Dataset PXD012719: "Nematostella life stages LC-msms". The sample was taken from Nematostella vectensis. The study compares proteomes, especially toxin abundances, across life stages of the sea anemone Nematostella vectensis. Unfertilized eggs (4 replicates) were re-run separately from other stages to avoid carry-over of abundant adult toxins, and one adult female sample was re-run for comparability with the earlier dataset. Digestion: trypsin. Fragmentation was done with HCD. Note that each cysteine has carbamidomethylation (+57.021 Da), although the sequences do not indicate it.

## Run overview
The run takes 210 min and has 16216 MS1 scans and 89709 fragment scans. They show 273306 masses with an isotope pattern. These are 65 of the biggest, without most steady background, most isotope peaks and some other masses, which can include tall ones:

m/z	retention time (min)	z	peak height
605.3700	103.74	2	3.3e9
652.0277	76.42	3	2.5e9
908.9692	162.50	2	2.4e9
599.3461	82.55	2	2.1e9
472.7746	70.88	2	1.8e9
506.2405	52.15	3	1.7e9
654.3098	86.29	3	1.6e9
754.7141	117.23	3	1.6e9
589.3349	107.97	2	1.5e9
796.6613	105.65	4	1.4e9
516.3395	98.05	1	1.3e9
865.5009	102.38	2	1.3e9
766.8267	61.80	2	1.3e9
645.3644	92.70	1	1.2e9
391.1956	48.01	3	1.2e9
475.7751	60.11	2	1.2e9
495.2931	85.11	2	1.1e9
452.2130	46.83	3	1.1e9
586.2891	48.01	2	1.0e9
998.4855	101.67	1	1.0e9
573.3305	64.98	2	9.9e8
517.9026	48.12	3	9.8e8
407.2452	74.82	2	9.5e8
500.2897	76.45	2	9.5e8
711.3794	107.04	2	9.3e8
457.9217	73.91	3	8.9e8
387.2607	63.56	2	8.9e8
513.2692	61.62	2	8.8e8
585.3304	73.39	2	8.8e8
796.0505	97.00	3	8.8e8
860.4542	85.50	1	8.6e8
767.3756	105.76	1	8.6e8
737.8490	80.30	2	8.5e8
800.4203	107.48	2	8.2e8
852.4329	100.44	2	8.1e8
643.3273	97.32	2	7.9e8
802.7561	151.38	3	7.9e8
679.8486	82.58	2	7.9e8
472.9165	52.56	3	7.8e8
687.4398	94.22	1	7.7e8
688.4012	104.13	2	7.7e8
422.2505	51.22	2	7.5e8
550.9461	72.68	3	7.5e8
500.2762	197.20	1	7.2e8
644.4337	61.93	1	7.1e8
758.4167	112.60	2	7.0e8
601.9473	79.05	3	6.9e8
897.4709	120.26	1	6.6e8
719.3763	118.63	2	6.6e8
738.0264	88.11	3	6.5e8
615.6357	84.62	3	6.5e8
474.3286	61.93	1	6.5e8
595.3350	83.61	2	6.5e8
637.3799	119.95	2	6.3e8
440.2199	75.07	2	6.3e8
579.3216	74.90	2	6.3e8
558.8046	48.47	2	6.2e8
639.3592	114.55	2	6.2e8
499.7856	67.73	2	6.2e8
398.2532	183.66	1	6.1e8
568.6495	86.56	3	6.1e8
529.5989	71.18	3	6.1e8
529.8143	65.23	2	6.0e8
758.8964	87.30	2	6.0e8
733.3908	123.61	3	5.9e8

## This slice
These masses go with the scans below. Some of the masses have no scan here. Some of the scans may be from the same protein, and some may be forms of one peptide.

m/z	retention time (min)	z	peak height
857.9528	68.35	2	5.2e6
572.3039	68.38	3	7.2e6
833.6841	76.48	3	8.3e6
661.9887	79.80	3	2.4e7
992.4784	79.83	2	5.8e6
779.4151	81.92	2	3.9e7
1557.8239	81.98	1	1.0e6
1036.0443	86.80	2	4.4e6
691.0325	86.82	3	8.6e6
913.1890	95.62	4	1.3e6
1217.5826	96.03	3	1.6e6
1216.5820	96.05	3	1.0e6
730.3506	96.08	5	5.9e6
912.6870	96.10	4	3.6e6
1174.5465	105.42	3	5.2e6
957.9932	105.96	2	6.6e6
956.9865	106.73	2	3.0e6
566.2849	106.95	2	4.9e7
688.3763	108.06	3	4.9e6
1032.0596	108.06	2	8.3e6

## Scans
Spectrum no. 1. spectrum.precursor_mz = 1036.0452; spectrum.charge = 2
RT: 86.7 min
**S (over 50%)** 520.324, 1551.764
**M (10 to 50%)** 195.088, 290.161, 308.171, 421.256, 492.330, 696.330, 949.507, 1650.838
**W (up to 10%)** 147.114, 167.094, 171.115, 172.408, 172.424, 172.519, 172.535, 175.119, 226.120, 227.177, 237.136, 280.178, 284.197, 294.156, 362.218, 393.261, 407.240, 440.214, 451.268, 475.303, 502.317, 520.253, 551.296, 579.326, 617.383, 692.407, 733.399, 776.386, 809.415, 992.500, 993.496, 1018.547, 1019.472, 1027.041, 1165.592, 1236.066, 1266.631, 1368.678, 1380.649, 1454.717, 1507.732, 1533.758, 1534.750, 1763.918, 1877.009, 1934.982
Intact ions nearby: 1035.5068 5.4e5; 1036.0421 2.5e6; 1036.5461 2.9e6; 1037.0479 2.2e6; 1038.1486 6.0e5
Candidate sequences:
1. HGLLVPSTTTDQELQYIR: near certain, 99%
Source protein: Eukaryotic translation initiation factor 6 (EIF6, A7RHF7)
Fragment matches: y1 at 175.119 | y3 at 451.268 | y4 at 579.326 | y5 at 692.407 | y7 at 949.507 | y9 at 1165.592 | y10 at 1266.631 | y12 at 1454.717 | y13 at 1551.764 | y13^2 at 776.386 | y14 at 1650.838 | y15 at 1763.918 | y16 at 1877.009 | b2 at 195.088 | b3 at 308.171 | b4 at 421.256 | b5 at 520.324 | b6 at 617.383 | y13-H2O at 1533.758 | y13-NH3 at 1534.750 | b3-H2O at 290.161 | b5-H2O at 502.317 | a2 at 167.094 | a3 at 280.178 | a4 at 393.261 | a5 at 492.330 | prec-H2O^2 at 1027.041 | int. GL at 171.115 | int. LL at 227.177 | int. GLL at 284.197

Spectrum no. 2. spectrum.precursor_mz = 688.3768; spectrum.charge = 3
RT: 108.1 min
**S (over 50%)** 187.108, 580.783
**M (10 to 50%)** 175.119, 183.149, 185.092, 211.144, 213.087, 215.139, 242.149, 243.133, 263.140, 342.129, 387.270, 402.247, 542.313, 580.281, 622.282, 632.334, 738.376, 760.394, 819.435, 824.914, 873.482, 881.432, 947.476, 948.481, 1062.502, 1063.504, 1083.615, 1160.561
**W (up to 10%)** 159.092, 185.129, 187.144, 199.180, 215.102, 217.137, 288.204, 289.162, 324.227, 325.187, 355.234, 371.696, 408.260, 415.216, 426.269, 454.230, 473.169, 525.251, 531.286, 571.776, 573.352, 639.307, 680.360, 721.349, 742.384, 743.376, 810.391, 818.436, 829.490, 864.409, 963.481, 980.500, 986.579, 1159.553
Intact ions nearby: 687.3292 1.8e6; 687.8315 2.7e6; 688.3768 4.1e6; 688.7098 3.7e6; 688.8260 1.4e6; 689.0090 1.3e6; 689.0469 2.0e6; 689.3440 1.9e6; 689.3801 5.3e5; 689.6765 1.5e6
Candidate sequences:
1. LEPLNEGGAVPLLQTEINR: near certain, 99%
Source protein: Leucine zipper transcription factor-like protein 1 (NEMVEDRAFT_v1g91032, A7RRK9)
Fragment matches: y1 at 175.119 | y2 at 289.162 | y3 at 402.247 | y4 at 531.286 | y5 at 632.334 | y6 at 760.394 | y7 at 873.482 | y8 at 986.579 | y9 at 1083.615 | y9^2 at 542.313 | b2 at 243.133 | b8 at 810.391 | b9 at 881.432 | b10 at 980.500 | y6-H2O at 742.384 | y6-NH3 at 743.376 | y6-H2O^2 at 371.696 | b9-NH3 at 864.409 | b10-NH3 at 963.481 | a2 at 215.139 | int. PLL at 324.227 | int. PLN at 325.187 | int. LLQ at 355.234 | int. EPLN at 454.230

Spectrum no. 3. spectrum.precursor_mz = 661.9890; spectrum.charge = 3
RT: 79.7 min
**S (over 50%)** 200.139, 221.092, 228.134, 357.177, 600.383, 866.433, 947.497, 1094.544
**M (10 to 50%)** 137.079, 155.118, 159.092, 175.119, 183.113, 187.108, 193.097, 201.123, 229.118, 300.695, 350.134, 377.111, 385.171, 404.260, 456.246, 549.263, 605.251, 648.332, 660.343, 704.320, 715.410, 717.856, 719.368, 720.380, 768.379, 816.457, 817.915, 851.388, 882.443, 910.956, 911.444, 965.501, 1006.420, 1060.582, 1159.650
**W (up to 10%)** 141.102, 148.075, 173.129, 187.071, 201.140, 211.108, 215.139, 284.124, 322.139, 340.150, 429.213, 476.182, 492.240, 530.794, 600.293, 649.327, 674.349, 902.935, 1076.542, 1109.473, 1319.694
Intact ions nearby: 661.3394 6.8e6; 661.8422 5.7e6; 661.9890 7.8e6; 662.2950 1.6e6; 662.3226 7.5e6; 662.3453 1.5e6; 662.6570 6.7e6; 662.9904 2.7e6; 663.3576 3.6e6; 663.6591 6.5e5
Candidate sequences:
1. YGEVTDCVLMTDPVTKR: near certain, 99%
Source protein: RRM domain-containing protein (NEMVEDRAFT_v1g129799, A7SSE1)
Fragment matches: y1 at 175.119 | y3 at 404.260 | y5 at 600.383 | y5^2 at 300.695 | y6 at 715.410 | y7 at 816.457 | y8 at 947.497 | y9 at 1060.582 | y9^2 at 530.794 | y10 at 1159.650 | y11^2 at 660.343 | y12^2 at 717.856 | y13^2 at 768.379 | y14^2 at 817.915 | y15^2 at 882.443 | y16^2 at 910.956 | b2 at 221.092 | b3 at 350.134 | a2 at 193.097 | a3 at 322.139 | int. VT-CO at 173.129 | int. VT-H2O at 183.113 | int. GE at 187.071 | int. VT at 201.123 | int. EV-H2O at 211.108 | int. EV at 229.118 | int. TDC at 377.111 | int. VTDC at 476.182

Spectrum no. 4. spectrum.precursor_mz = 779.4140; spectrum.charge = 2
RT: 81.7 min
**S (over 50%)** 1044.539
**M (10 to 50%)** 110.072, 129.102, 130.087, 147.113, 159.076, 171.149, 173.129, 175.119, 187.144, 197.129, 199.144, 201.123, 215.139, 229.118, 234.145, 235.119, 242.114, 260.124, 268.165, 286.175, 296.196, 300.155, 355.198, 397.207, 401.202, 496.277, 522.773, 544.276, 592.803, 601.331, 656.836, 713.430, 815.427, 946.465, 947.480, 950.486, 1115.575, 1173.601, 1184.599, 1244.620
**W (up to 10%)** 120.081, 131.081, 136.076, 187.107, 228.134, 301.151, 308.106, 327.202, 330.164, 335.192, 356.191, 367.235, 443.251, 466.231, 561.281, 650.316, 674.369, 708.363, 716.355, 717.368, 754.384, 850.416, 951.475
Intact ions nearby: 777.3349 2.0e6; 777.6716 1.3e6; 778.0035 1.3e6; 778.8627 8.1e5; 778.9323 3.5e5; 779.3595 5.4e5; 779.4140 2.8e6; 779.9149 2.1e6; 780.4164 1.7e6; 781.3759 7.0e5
Candidate sequences:
1. VVSVNLMVDPQTQK: very likely, 90%
Source protein: RRM domain-containing protein (NEMVEDRAFT_v1g129799, A7SSE1)
Fragment matches: y1 at 147.113 | y5 at 601.331 | y6 at 716.355 | y7 at 815.427 | y8 at 946.465 | y10 at 1173.601 | b2 at 199.144 | b3 at 286.175 | y1-H2O at 129.102 | y1-NH3 at 130.087 | b3-H2O at 268.165 | b4-H2O at 367.235 | a2 at 171.149

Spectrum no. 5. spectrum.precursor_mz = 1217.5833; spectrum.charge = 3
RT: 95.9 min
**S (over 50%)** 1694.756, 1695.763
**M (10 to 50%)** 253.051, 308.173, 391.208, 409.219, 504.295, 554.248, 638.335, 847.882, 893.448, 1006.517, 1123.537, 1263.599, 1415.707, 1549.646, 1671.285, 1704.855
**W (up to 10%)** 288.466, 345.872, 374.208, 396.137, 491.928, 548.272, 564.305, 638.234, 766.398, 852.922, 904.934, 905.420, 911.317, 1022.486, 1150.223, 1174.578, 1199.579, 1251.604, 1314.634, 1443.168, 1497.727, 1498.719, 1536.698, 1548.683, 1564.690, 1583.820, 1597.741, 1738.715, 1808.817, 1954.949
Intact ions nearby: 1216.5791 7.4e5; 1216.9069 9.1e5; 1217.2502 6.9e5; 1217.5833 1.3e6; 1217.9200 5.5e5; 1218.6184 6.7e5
Candidate sequences:
1. GHLTIDQGAETPIYCALLPEGCGHSGEFFSQKK picked at isotope +3: toss-up, 60%
Source protein: carbonyl reductase (NADPH) (NEMVEDRAFT_v1g238099, A7RGK5), if the peptide is right
Fragment matches: y11 at 1251.604 | y15 at 1694.756 | y15^2 at 847.882 | b3 at 308.173 | b4 at 409.219 | b9 at 893.448 | b10 at 1022.486 | b11 at 1123.537 | b4-H2O at 391.208 | b5-H2O at 504.295 | int. PIY at 374.208 | int. PEGCGH at 638.234 | y15 isotope at 1695.763

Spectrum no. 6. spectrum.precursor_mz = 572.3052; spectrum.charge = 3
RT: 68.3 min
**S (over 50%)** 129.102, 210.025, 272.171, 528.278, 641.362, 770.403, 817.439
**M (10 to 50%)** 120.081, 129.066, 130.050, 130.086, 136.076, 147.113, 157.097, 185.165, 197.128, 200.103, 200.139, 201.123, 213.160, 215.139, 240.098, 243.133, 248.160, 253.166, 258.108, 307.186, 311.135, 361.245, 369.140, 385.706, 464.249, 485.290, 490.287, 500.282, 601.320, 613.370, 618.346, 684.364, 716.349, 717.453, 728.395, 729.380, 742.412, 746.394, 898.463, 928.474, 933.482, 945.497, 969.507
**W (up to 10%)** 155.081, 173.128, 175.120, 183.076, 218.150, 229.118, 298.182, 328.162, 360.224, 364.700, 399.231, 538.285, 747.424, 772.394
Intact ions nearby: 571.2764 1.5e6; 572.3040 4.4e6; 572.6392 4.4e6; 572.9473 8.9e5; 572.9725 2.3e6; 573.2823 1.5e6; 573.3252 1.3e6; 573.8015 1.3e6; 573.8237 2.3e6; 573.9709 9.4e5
Candidate sequences:
1. LREELEQAQQELTK: near certain, 99%
Source protein: Leucine zipper transcription factor-like protein 1 (NEMVEDRAFT_v1g91032, A7RRK9)
Fragment matches: y1 at 147.113 | y2 at 248.160 | y3 at 361.245 | y4 at 490.287 | y5 at 618.346 | y7 at 817.439 | y8 at 945.497 | b3 at 399.231 | b4 at 528.278 | b5 at 641.362 | b6 at 770.403 | b6^2 at 385.706 | b7 at 898.463 | b8 at 969.507 | y1-H2O at 129.102 | y1-NH3 at 130.086 | y5-NH3 at 601.320 | y6-H2O at 728.395 | y6-NH3 at 729.380 | y6-H2O^2 at 364.700 | y8-NH3 at 928.474 | y8-H2O^2 at 464.249 | b2-NH3 at 253.166 | a4 at 500.282 | a5 at 613.370 | a6 at 742.412 | int. LT-H2O at 197.128 | int. QA at 200.103 | int. LT at 215.139 | int. EQ-H2O at 240.098 | int. EL at 243.133 | int. EQ at 258.108 | int. QAQ at 328.162

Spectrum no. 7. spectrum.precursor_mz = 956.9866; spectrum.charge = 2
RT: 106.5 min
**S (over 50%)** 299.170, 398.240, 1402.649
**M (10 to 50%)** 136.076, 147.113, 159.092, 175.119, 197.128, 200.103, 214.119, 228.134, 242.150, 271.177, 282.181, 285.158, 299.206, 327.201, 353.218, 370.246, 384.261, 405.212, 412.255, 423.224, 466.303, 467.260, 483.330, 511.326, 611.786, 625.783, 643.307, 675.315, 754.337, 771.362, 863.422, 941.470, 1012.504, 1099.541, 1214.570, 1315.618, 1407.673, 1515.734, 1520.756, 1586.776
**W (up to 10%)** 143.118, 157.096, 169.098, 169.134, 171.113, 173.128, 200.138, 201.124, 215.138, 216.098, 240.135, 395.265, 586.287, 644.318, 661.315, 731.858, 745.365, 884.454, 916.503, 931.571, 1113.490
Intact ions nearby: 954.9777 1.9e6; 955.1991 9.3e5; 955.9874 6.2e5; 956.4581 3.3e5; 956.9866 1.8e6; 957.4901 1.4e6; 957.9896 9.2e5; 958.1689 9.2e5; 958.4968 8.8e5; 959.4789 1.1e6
Candidate sequences:
1. VGGLAISTDSAGLQGYFEK: near certain, 99%
Source protein: RRM domain-containing protein (NEMVEDRAFT_v1g129799, A7SSE1)
Fragment matches: y1 at 147.113 | y3 at 423.224 | y4 at 586.287 | y5 at 643.307 | y6 at 771.362 | y7 at 884.454 | y8 at 941.470 | y9 at 1012.504 | y10 at 1099.541 | y11 at 1214.570 | y12 at 1315.618 | y13 at 1402.649 | y14 at 1515.734 | y15 at 1586.776 | b2 at 157.096 | b3 at 214.119 | b4 at 327.201 | b5 at 398.240 | b6 at 511.326 | y3-H2O at 405.212 | y6-NH3 at 754.337 | a4 at 299.206 | a5 at 370.246 | a6 at 483.330 | int. GL-CO at 143.118 | int. GL at 171.113 | int. IS-CO at 173.128 | int. IS at 201.124 | int. SAG at 216.098 | int. GGL at 228.134 | int. LQ at 242.150 | int. GLQ at 299.170 | imm. Y at 136.076

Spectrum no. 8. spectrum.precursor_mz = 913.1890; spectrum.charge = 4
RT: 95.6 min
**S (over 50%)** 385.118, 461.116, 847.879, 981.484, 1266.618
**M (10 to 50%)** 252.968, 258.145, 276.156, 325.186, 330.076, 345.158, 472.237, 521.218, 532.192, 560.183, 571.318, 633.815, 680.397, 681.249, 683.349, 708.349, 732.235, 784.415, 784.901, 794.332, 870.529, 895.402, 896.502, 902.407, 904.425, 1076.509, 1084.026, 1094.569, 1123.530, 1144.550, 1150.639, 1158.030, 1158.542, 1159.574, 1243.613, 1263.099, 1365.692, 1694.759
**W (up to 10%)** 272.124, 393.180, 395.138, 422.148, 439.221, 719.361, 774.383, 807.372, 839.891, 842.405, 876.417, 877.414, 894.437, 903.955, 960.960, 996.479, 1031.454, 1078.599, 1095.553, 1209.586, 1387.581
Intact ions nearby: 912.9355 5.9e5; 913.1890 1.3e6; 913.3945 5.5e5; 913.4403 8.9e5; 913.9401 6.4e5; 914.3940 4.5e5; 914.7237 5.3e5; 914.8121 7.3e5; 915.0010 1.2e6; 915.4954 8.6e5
Candidate sequences:
1. GHLTIDQGAETPIYCALLPEGCGHSGEFFSQKK picked at isotope +2: toss-up, 60%
Source protein: carbonyl reductase (NADPH) (NEMVEDRAFT_v1g238099, A7RGK5), if the peptide is right
Fragment matches: y15 at 1694.759 | y15^2 at 847.879 | y16^2 at 904.425 | y17^2 at 960.960 | y18^2 at 996.479 | y19^2 at 1076.509 | y20^2 at 1158.030 | y22^2 at 1263.099 | y22^3 at 842.405 | b11 at 1123.530 | y16-H2O^2 at 895.402 | b9-NH3 at 876.417 | b9-NH3 isotope at 877.414

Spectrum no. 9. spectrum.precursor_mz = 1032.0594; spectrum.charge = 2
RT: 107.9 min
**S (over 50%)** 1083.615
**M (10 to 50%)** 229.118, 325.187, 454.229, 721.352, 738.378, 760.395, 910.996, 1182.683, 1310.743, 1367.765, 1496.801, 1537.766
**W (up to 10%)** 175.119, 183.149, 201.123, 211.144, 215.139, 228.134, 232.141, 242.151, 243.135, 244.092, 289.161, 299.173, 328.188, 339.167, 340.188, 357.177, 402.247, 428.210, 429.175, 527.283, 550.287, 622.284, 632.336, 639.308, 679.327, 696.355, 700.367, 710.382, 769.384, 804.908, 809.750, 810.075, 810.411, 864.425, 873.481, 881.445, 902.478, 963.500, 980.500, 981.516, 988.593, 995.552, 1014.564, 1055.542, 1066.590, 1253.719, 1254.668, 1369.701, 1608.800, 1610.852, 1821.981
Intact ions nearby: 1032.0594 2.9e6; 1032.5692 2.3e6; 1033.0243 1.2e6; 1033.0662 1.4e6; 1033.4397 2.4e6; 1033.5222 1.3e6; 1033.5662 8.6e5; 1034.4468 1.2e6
Same neutral mass as scan 2, in a different charge state and at about the same time. Recurring here: scan 2's b10, y1, y2, y3, y5, y6, y7 and y9.
Candidate sequences:
1. LEPLNEGGAVPLLQTEINR: near certain, 99%
Source protein: Leucine zipper transcription factor-like protein 1 (NEMVEDRAFT_v1g91032, A7RRK9)
Fragment matches: y1 at 175.119 | y2 at 289.161 | y3 at 402.247 | y5 at 632.336 | y6 at 760.395 | y7 at 873.481 | y9 at 1083.615 | y10 at 1182.683 | y11 at 1253.719 | y12 at 1310.743 | y13 at 1367.765 | y14 at 1496.801 | y15 at 1610.852 | y17^2 at 910.996 | b2 at 243.135 | b3 at 340.188 | b6 at 696.355 | b9 at 881.445 | b10 at 980.500 | y9-NH3 at 1066.590 | y17-NH3^2 at 902.478 | b5-NH3 at 550.287 | b6-NH3 at 679.327 | a2 at 215.139 | int. PL-CO at 183.149 | int. PL at 211.144 | int. LN at 228.134 | int. LQ at 242.151 | int. NE at 244.092 | int. PLN at 325.187 | int. LNE-H2O at 339.167 | int. LNE at 357.177 | int. EPLN at 454.229

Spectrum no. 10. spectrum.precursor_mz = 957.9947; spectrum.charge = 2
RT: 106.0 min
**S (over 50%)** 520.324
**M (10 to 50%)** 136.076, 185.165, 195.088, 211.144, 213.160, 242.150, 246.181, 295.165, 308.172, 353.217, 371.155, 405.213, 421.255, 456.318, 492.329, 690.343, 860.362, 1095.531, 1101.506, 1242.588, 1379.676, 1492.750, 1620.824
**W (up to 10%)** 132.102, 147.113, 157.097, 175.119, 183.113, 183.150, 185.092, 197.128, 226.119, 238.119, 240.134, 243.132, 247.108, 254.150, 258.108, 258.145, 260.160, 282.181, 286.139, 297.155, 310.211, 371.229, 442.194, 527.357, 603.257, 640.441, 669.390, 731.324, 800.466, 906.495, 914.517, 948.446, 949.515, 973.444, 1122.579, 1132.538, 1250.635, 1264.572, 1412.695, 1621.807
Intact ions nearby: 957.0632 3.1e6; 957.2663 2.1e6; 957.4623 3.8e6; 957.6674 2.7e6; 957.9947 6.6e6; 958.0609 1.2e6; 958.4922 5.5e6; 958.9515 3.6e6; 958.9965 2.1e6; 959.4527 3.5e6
Relative to scan 1, the neutral mass is about 156.10 Da lighter. Shared peaks include that scan's b2, b3, b4 and b5. Moved by the same mass: that scan's y3 to 295.165 (y2 here).
Candidate sequences:
1. HGLLVPSTTTDQELQYI: near certain, 99%
Source protein: Eukaryotic translation initiation factor 6 (EIF6, A7RHF7)
Fragment matches: y1 at 132.102 | y2 at 295.165 | b2 at 195.088 | b3 at 308.172 | b4 at 421.255 | b5 at 520.324 | b9 at 906.495 | b11 at 1122.579 | b12 at 1250.635 | b13 at 1379.676 | b13^2 at 690.343 | b14 at 1492.750 | b15 at 1620.824 | y3-H2O at 405.213 | a5 at 492.329 | int. PST at 286.139 | int. LVP at 310.211 | int. PSTTTD at 603.257 | imm. Y at 136.076

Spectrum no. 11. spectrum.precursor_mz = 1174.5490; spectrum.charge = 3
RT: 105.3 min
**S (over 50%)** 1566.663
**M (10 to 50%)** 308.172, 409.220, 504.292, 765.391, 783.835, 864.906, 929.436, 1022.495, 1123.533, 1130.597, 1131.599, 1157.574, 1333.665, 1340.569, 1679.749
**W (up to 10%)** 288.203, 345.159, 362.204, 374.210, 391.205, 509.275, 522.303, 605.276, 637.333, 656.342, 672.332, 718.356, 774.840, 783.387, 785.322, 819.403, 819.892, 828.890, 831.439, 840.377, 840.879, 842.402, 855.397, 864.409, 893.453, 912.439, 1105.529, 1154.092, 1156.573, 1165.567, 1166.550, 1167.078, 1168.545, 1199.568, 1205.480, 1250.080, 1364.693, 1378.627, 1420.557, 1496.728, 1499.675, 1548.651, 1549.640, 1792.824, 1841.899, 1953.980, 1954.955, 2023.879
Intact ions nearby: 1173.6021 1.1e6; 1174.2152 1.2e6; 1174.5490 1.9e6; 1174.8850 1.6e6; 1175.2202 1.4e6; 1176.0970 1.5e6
Candidate sequences:
1. GHLTIDQGAETPIYCALLPEGCGHSGEFFSQK picked at isotope +2: near certain, 99%
Source protein: carbonyl reductase (NADPH) (NEMVEDRAFT_v1g238099, A7RGK5)
Fragment matches: y3 at 362.204 | y4 at 509.275 | y5 at 656.342 | y7 at 842.402 | y8 at 929.436 | y12 at 1340.569 | y14 at 1566.663 | y14^2 at 783.835 | y15 at 1679.749 | y15^2 at 840.377 | y16 at 1792.824 | y18 at 2023.879 | y27^2 at 1499.675 | b3 at 308.172 | b4 at 409.220 | b5 at 522.303 | b6 at 637.333 | b7 at 765.391 | b9 at 893.453 | b10 at 1022.495 | b11 at 1123.533 | b13 at 1333.665 | b14 at 1496.728 | b15^2 at 828.890 | b16^2 at 864.409 | b18 at 1953.980 | y14-H2O at 1548.651 | y14-NH3 at 1549.640 | y14-H2O^2 at 774.840 | b4-H2O at 391.205 | b5-H2O at 504.292 | b11-H2O at 1105.529 | b15-H2O^2 at 819.892 | b16-H2O^2 at 855.397 | b17-NH3^2 at 912.439 | int. CAL at 345.159 | int. PIY at 374.210 | int. PIYCA at 605.276 | int. PIYCAL at 718.356 | y15^2 isotope at 840.879 | b16^2 isotope at 864.906

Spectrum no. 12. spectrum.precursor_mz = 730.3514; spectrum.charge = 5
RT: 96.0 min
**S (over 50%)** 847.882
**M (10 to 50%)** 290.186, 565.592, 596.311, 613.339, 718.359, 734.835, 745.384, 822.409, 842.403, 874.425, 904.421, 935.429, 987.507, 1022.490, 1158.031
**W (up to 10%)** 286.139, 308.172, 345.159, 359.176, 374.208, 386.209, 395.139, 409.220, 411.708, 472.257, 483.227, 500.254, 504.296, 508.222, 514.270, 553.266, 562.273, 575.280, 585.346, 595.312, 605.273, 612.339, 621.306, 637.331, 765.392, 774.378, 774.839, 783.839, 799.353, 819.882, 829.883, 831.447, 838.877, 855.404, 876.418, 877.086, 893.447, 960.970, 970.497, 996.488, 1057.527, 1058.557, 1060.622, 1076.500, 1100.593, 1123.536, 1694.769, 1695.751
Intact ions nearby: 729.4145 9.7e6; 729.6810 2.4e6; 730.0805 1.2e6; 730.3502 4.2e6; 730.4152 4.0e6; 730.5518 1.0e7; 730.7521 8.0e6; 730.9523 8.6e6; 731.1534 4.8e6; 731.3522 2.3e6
Candidate sequences:
1. GHLTIDQGAETPIYCALLPEGCGHSGEFFSQKK: near certain, 99%
Source protein: carbonyl reductase (NADPH) (NEMVEDRAFT_v1g238099, A7RGK5)
Fragment matches: y8 at 970.497 | y9 at 1057.527 | y13^2 at 734.835 | y14^2 at 799.353 | y15 at 1694.769 | y15^2 at 847.882 | y15^3 at 565.592 | y16^2 at 904.421 | y17^2 at 960.970 | y18^2 at 996.488 | y19^2 at 1076.500 | y20^2 at 1158.031 | y22^3 at 842.403 | b3 at 308.172 | b4 at 409.220 | b6 at 637.331 | b7 at 765.392 | b8 at 822.409 | b8^2 at 411.708 | b9 at 893.447 | b10 at 1022.490 | b11 at 1123.536 | b11^2 at 562.273 | y15-H2O^2 at 838.877 | b5-H2O at 504.296 | b9-NH3 at 876.418 | b11-H2O^2 at 553.266 | b15-H2O^2 at 819.882 | b16-H2O^2 at 855.404 | int. CAL at 345.159 | int. PIY at 374.208 | int. YCA at 395.139 | int. IYCA at 508.222 | int. PIYCA at 605.273 | int. PIYCAL at 718.359

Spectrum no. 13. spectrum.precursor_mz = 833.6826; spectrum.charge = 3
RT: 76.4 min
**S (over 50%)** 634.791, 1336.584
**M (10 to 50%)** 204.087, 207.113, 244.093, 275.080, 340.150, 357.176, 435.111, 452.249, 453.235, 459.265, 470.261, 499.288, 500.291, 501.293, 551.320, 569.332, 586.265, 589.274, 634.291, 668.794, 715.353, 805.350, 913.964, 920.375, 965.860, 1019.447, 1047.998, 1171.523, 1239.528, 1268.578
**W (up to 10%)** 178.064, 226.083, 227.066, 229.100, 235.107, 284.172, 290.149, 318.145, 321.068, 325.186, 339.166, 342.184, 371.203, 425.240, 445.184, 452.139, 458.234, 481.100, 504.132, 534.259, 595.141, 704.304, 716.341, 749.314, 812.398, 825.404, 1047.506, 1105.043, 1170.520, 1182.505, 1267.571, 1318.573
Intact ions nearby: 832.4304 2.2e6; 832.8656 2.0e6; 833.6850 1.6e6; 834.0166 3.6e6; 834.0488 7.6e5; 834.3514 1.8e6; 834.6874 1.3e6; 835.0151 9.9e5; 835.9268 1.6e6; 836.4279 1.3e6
Candidate sequences:
1. QDILVNCCCPGYVDTDMSSHK: near certain, 99%
Source protein: carbonyl reductase (NADPH) (NEMVEDRAFT_v1g238099, A7RGK5)
Fragment matches: y2 at 284.172 | y3 at 371.203 | y4 at 458.234 | y5 at 589.274 | y6 at 704.304 | y7 at 805.350 | y8 at 920.375 | y9 at 1019.447 | y10 at 1182.505 | y11 at 1239.528 | y12 at 1336.584 | y12^2 at 668.794 | y16^2 at 965.860 | b2 at 244.093 | b3 at 357.176 | b4 at 470.261 | b5 at 569.332 | y12-H2O at 1318.573 | b2-H2O at 226.083 | b2-NH3 at 227.066 | b3-H2O at 339.166 | b3-NH3 at 340.150 | b4-H2O at 452.249 | b4-NH3 at 453.235 | b5-H2O at 551.320 | int. NC at 275.080 | int. PGY at 318.145 | int. CC at 321.068 | int. NCC at 435.111 | int. CCC at 481.100 | int. NCCC at 595.141

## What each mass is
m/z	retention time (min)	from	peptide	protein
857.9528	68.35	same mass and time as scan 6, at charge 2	LREELEQAQQELTK	Leucine zipper transcription factor-like protein 1 (A7RRK9)
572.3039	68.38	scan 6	LREELEQAQQELTK	Leucine zipper transcription factor-like protein 1 (A7RRK9)
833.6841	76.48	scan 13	QDILVNCCCPGYVDTDMSSHK	carbonyl reductase (NADPH) (A7RGK5)
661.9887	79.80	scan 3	YGEVTDCVLMTDPVTKR	RRM domain-containing protein (A7SSE1)
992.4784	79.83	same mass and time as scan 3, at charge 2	YGEVTDCVLMTDPVTKR	RRM domain-containing protein (A7SSE1)
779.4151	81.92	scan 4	VVSVNLMVDPQTQK	RRM domain-containing protein (A7SSE1)
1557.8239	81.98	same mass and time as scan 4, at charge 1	VVSVNLMVDPQTQK	RRM domain-containing protein (A7SSE1)
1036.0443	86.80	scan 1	HGLLVPSTTTDQELQYIR	EIF6
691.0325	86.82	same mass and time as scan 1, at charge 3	HGLLVPSTTTDQELQYIR	EIF6
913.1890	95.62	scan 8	GHLTIDQGAETPIYCALLPEGCGHSGEFFSQKK picked at isotope +2 (uncertain)	carbonyl reductase (NADPH) (A7RGK5), if the peptide is right
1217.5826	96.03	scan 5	GHLTIDQGAETPIYCALLPEGCGHSGEFFSQKK picked at isotope +3 (uncertain)	carbonyl reductase (NADPH) (A7RGK5), if the peptide is right
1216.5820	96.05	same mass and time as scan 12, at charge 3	GHLTIDQGAETPIYCALLPEGCGHSGEFFSQKK	carbonyl reductase (NADPH) (A7RGK5)
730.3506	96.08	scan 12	GHLTIDQGAETPIYCALLPEGCGHSGEFFSQKK	carbonyl reductase (NADPH) (A7RGK5)
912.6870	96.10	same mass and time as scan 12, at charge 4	GHLTIDQGAETPIYCALLPEGCGHSGEFFSQKK	carbonyl reductase (NADPH) (A7RGK5)
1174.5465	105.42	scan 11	GHLTIDQGAETPIYCALLPEGCGHSGEFFSQK picked at isotope +2	carbonyl reductase (NADPH) (A7RGK5)
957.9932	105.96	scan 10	HGLLVPSTTTDQELQYI	EIF6
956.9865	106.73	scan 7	VGGLAISTDSAGLQGYFEK	RRM domain-containing protein (A7SSE1)
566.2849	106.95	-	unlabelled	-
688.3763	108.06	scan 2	LEPLNEGGAVPLLQTEINR	Leucine zipper transcription factor-like protein 1 (A7RRK9)
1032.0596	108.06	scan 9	LEPLNEGGAVPLLQTEINR	Leucine zipper transcription factor-like protein 1 (A7RRK9)

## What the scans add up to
- Scans 1 and 10: 2 peptides of Eukaryotic translation initiation factor 6 (EIF6, A7RHF7). These scans cover residues 68-85 of its 236 residues.
- Scans 2, 6 and 9: 2 peptides of Leucine zipper transcription factor-like protein 1 (NEMVEDRAFT_v1g91032, A7RRK9). These scans cover residues 140-158 and 253-266 of its 297 residues.
- Scans 3, 4 and 7: 3 peptides of RRM domain-containing protein (NEMVEDRAFT_v1g129799, A7SSE1). These scans cover residues 5-40 and 120-133 of its 164 residues.
- Scans 11, 12 and 13: 3 peptides of carbonyl reductase (NADPH) (NEMVEDRAFT_v1g238099, A7RGK5). These scans cover residues 218-271 of its 275 residues. Scans 5 and 8 may belong here too.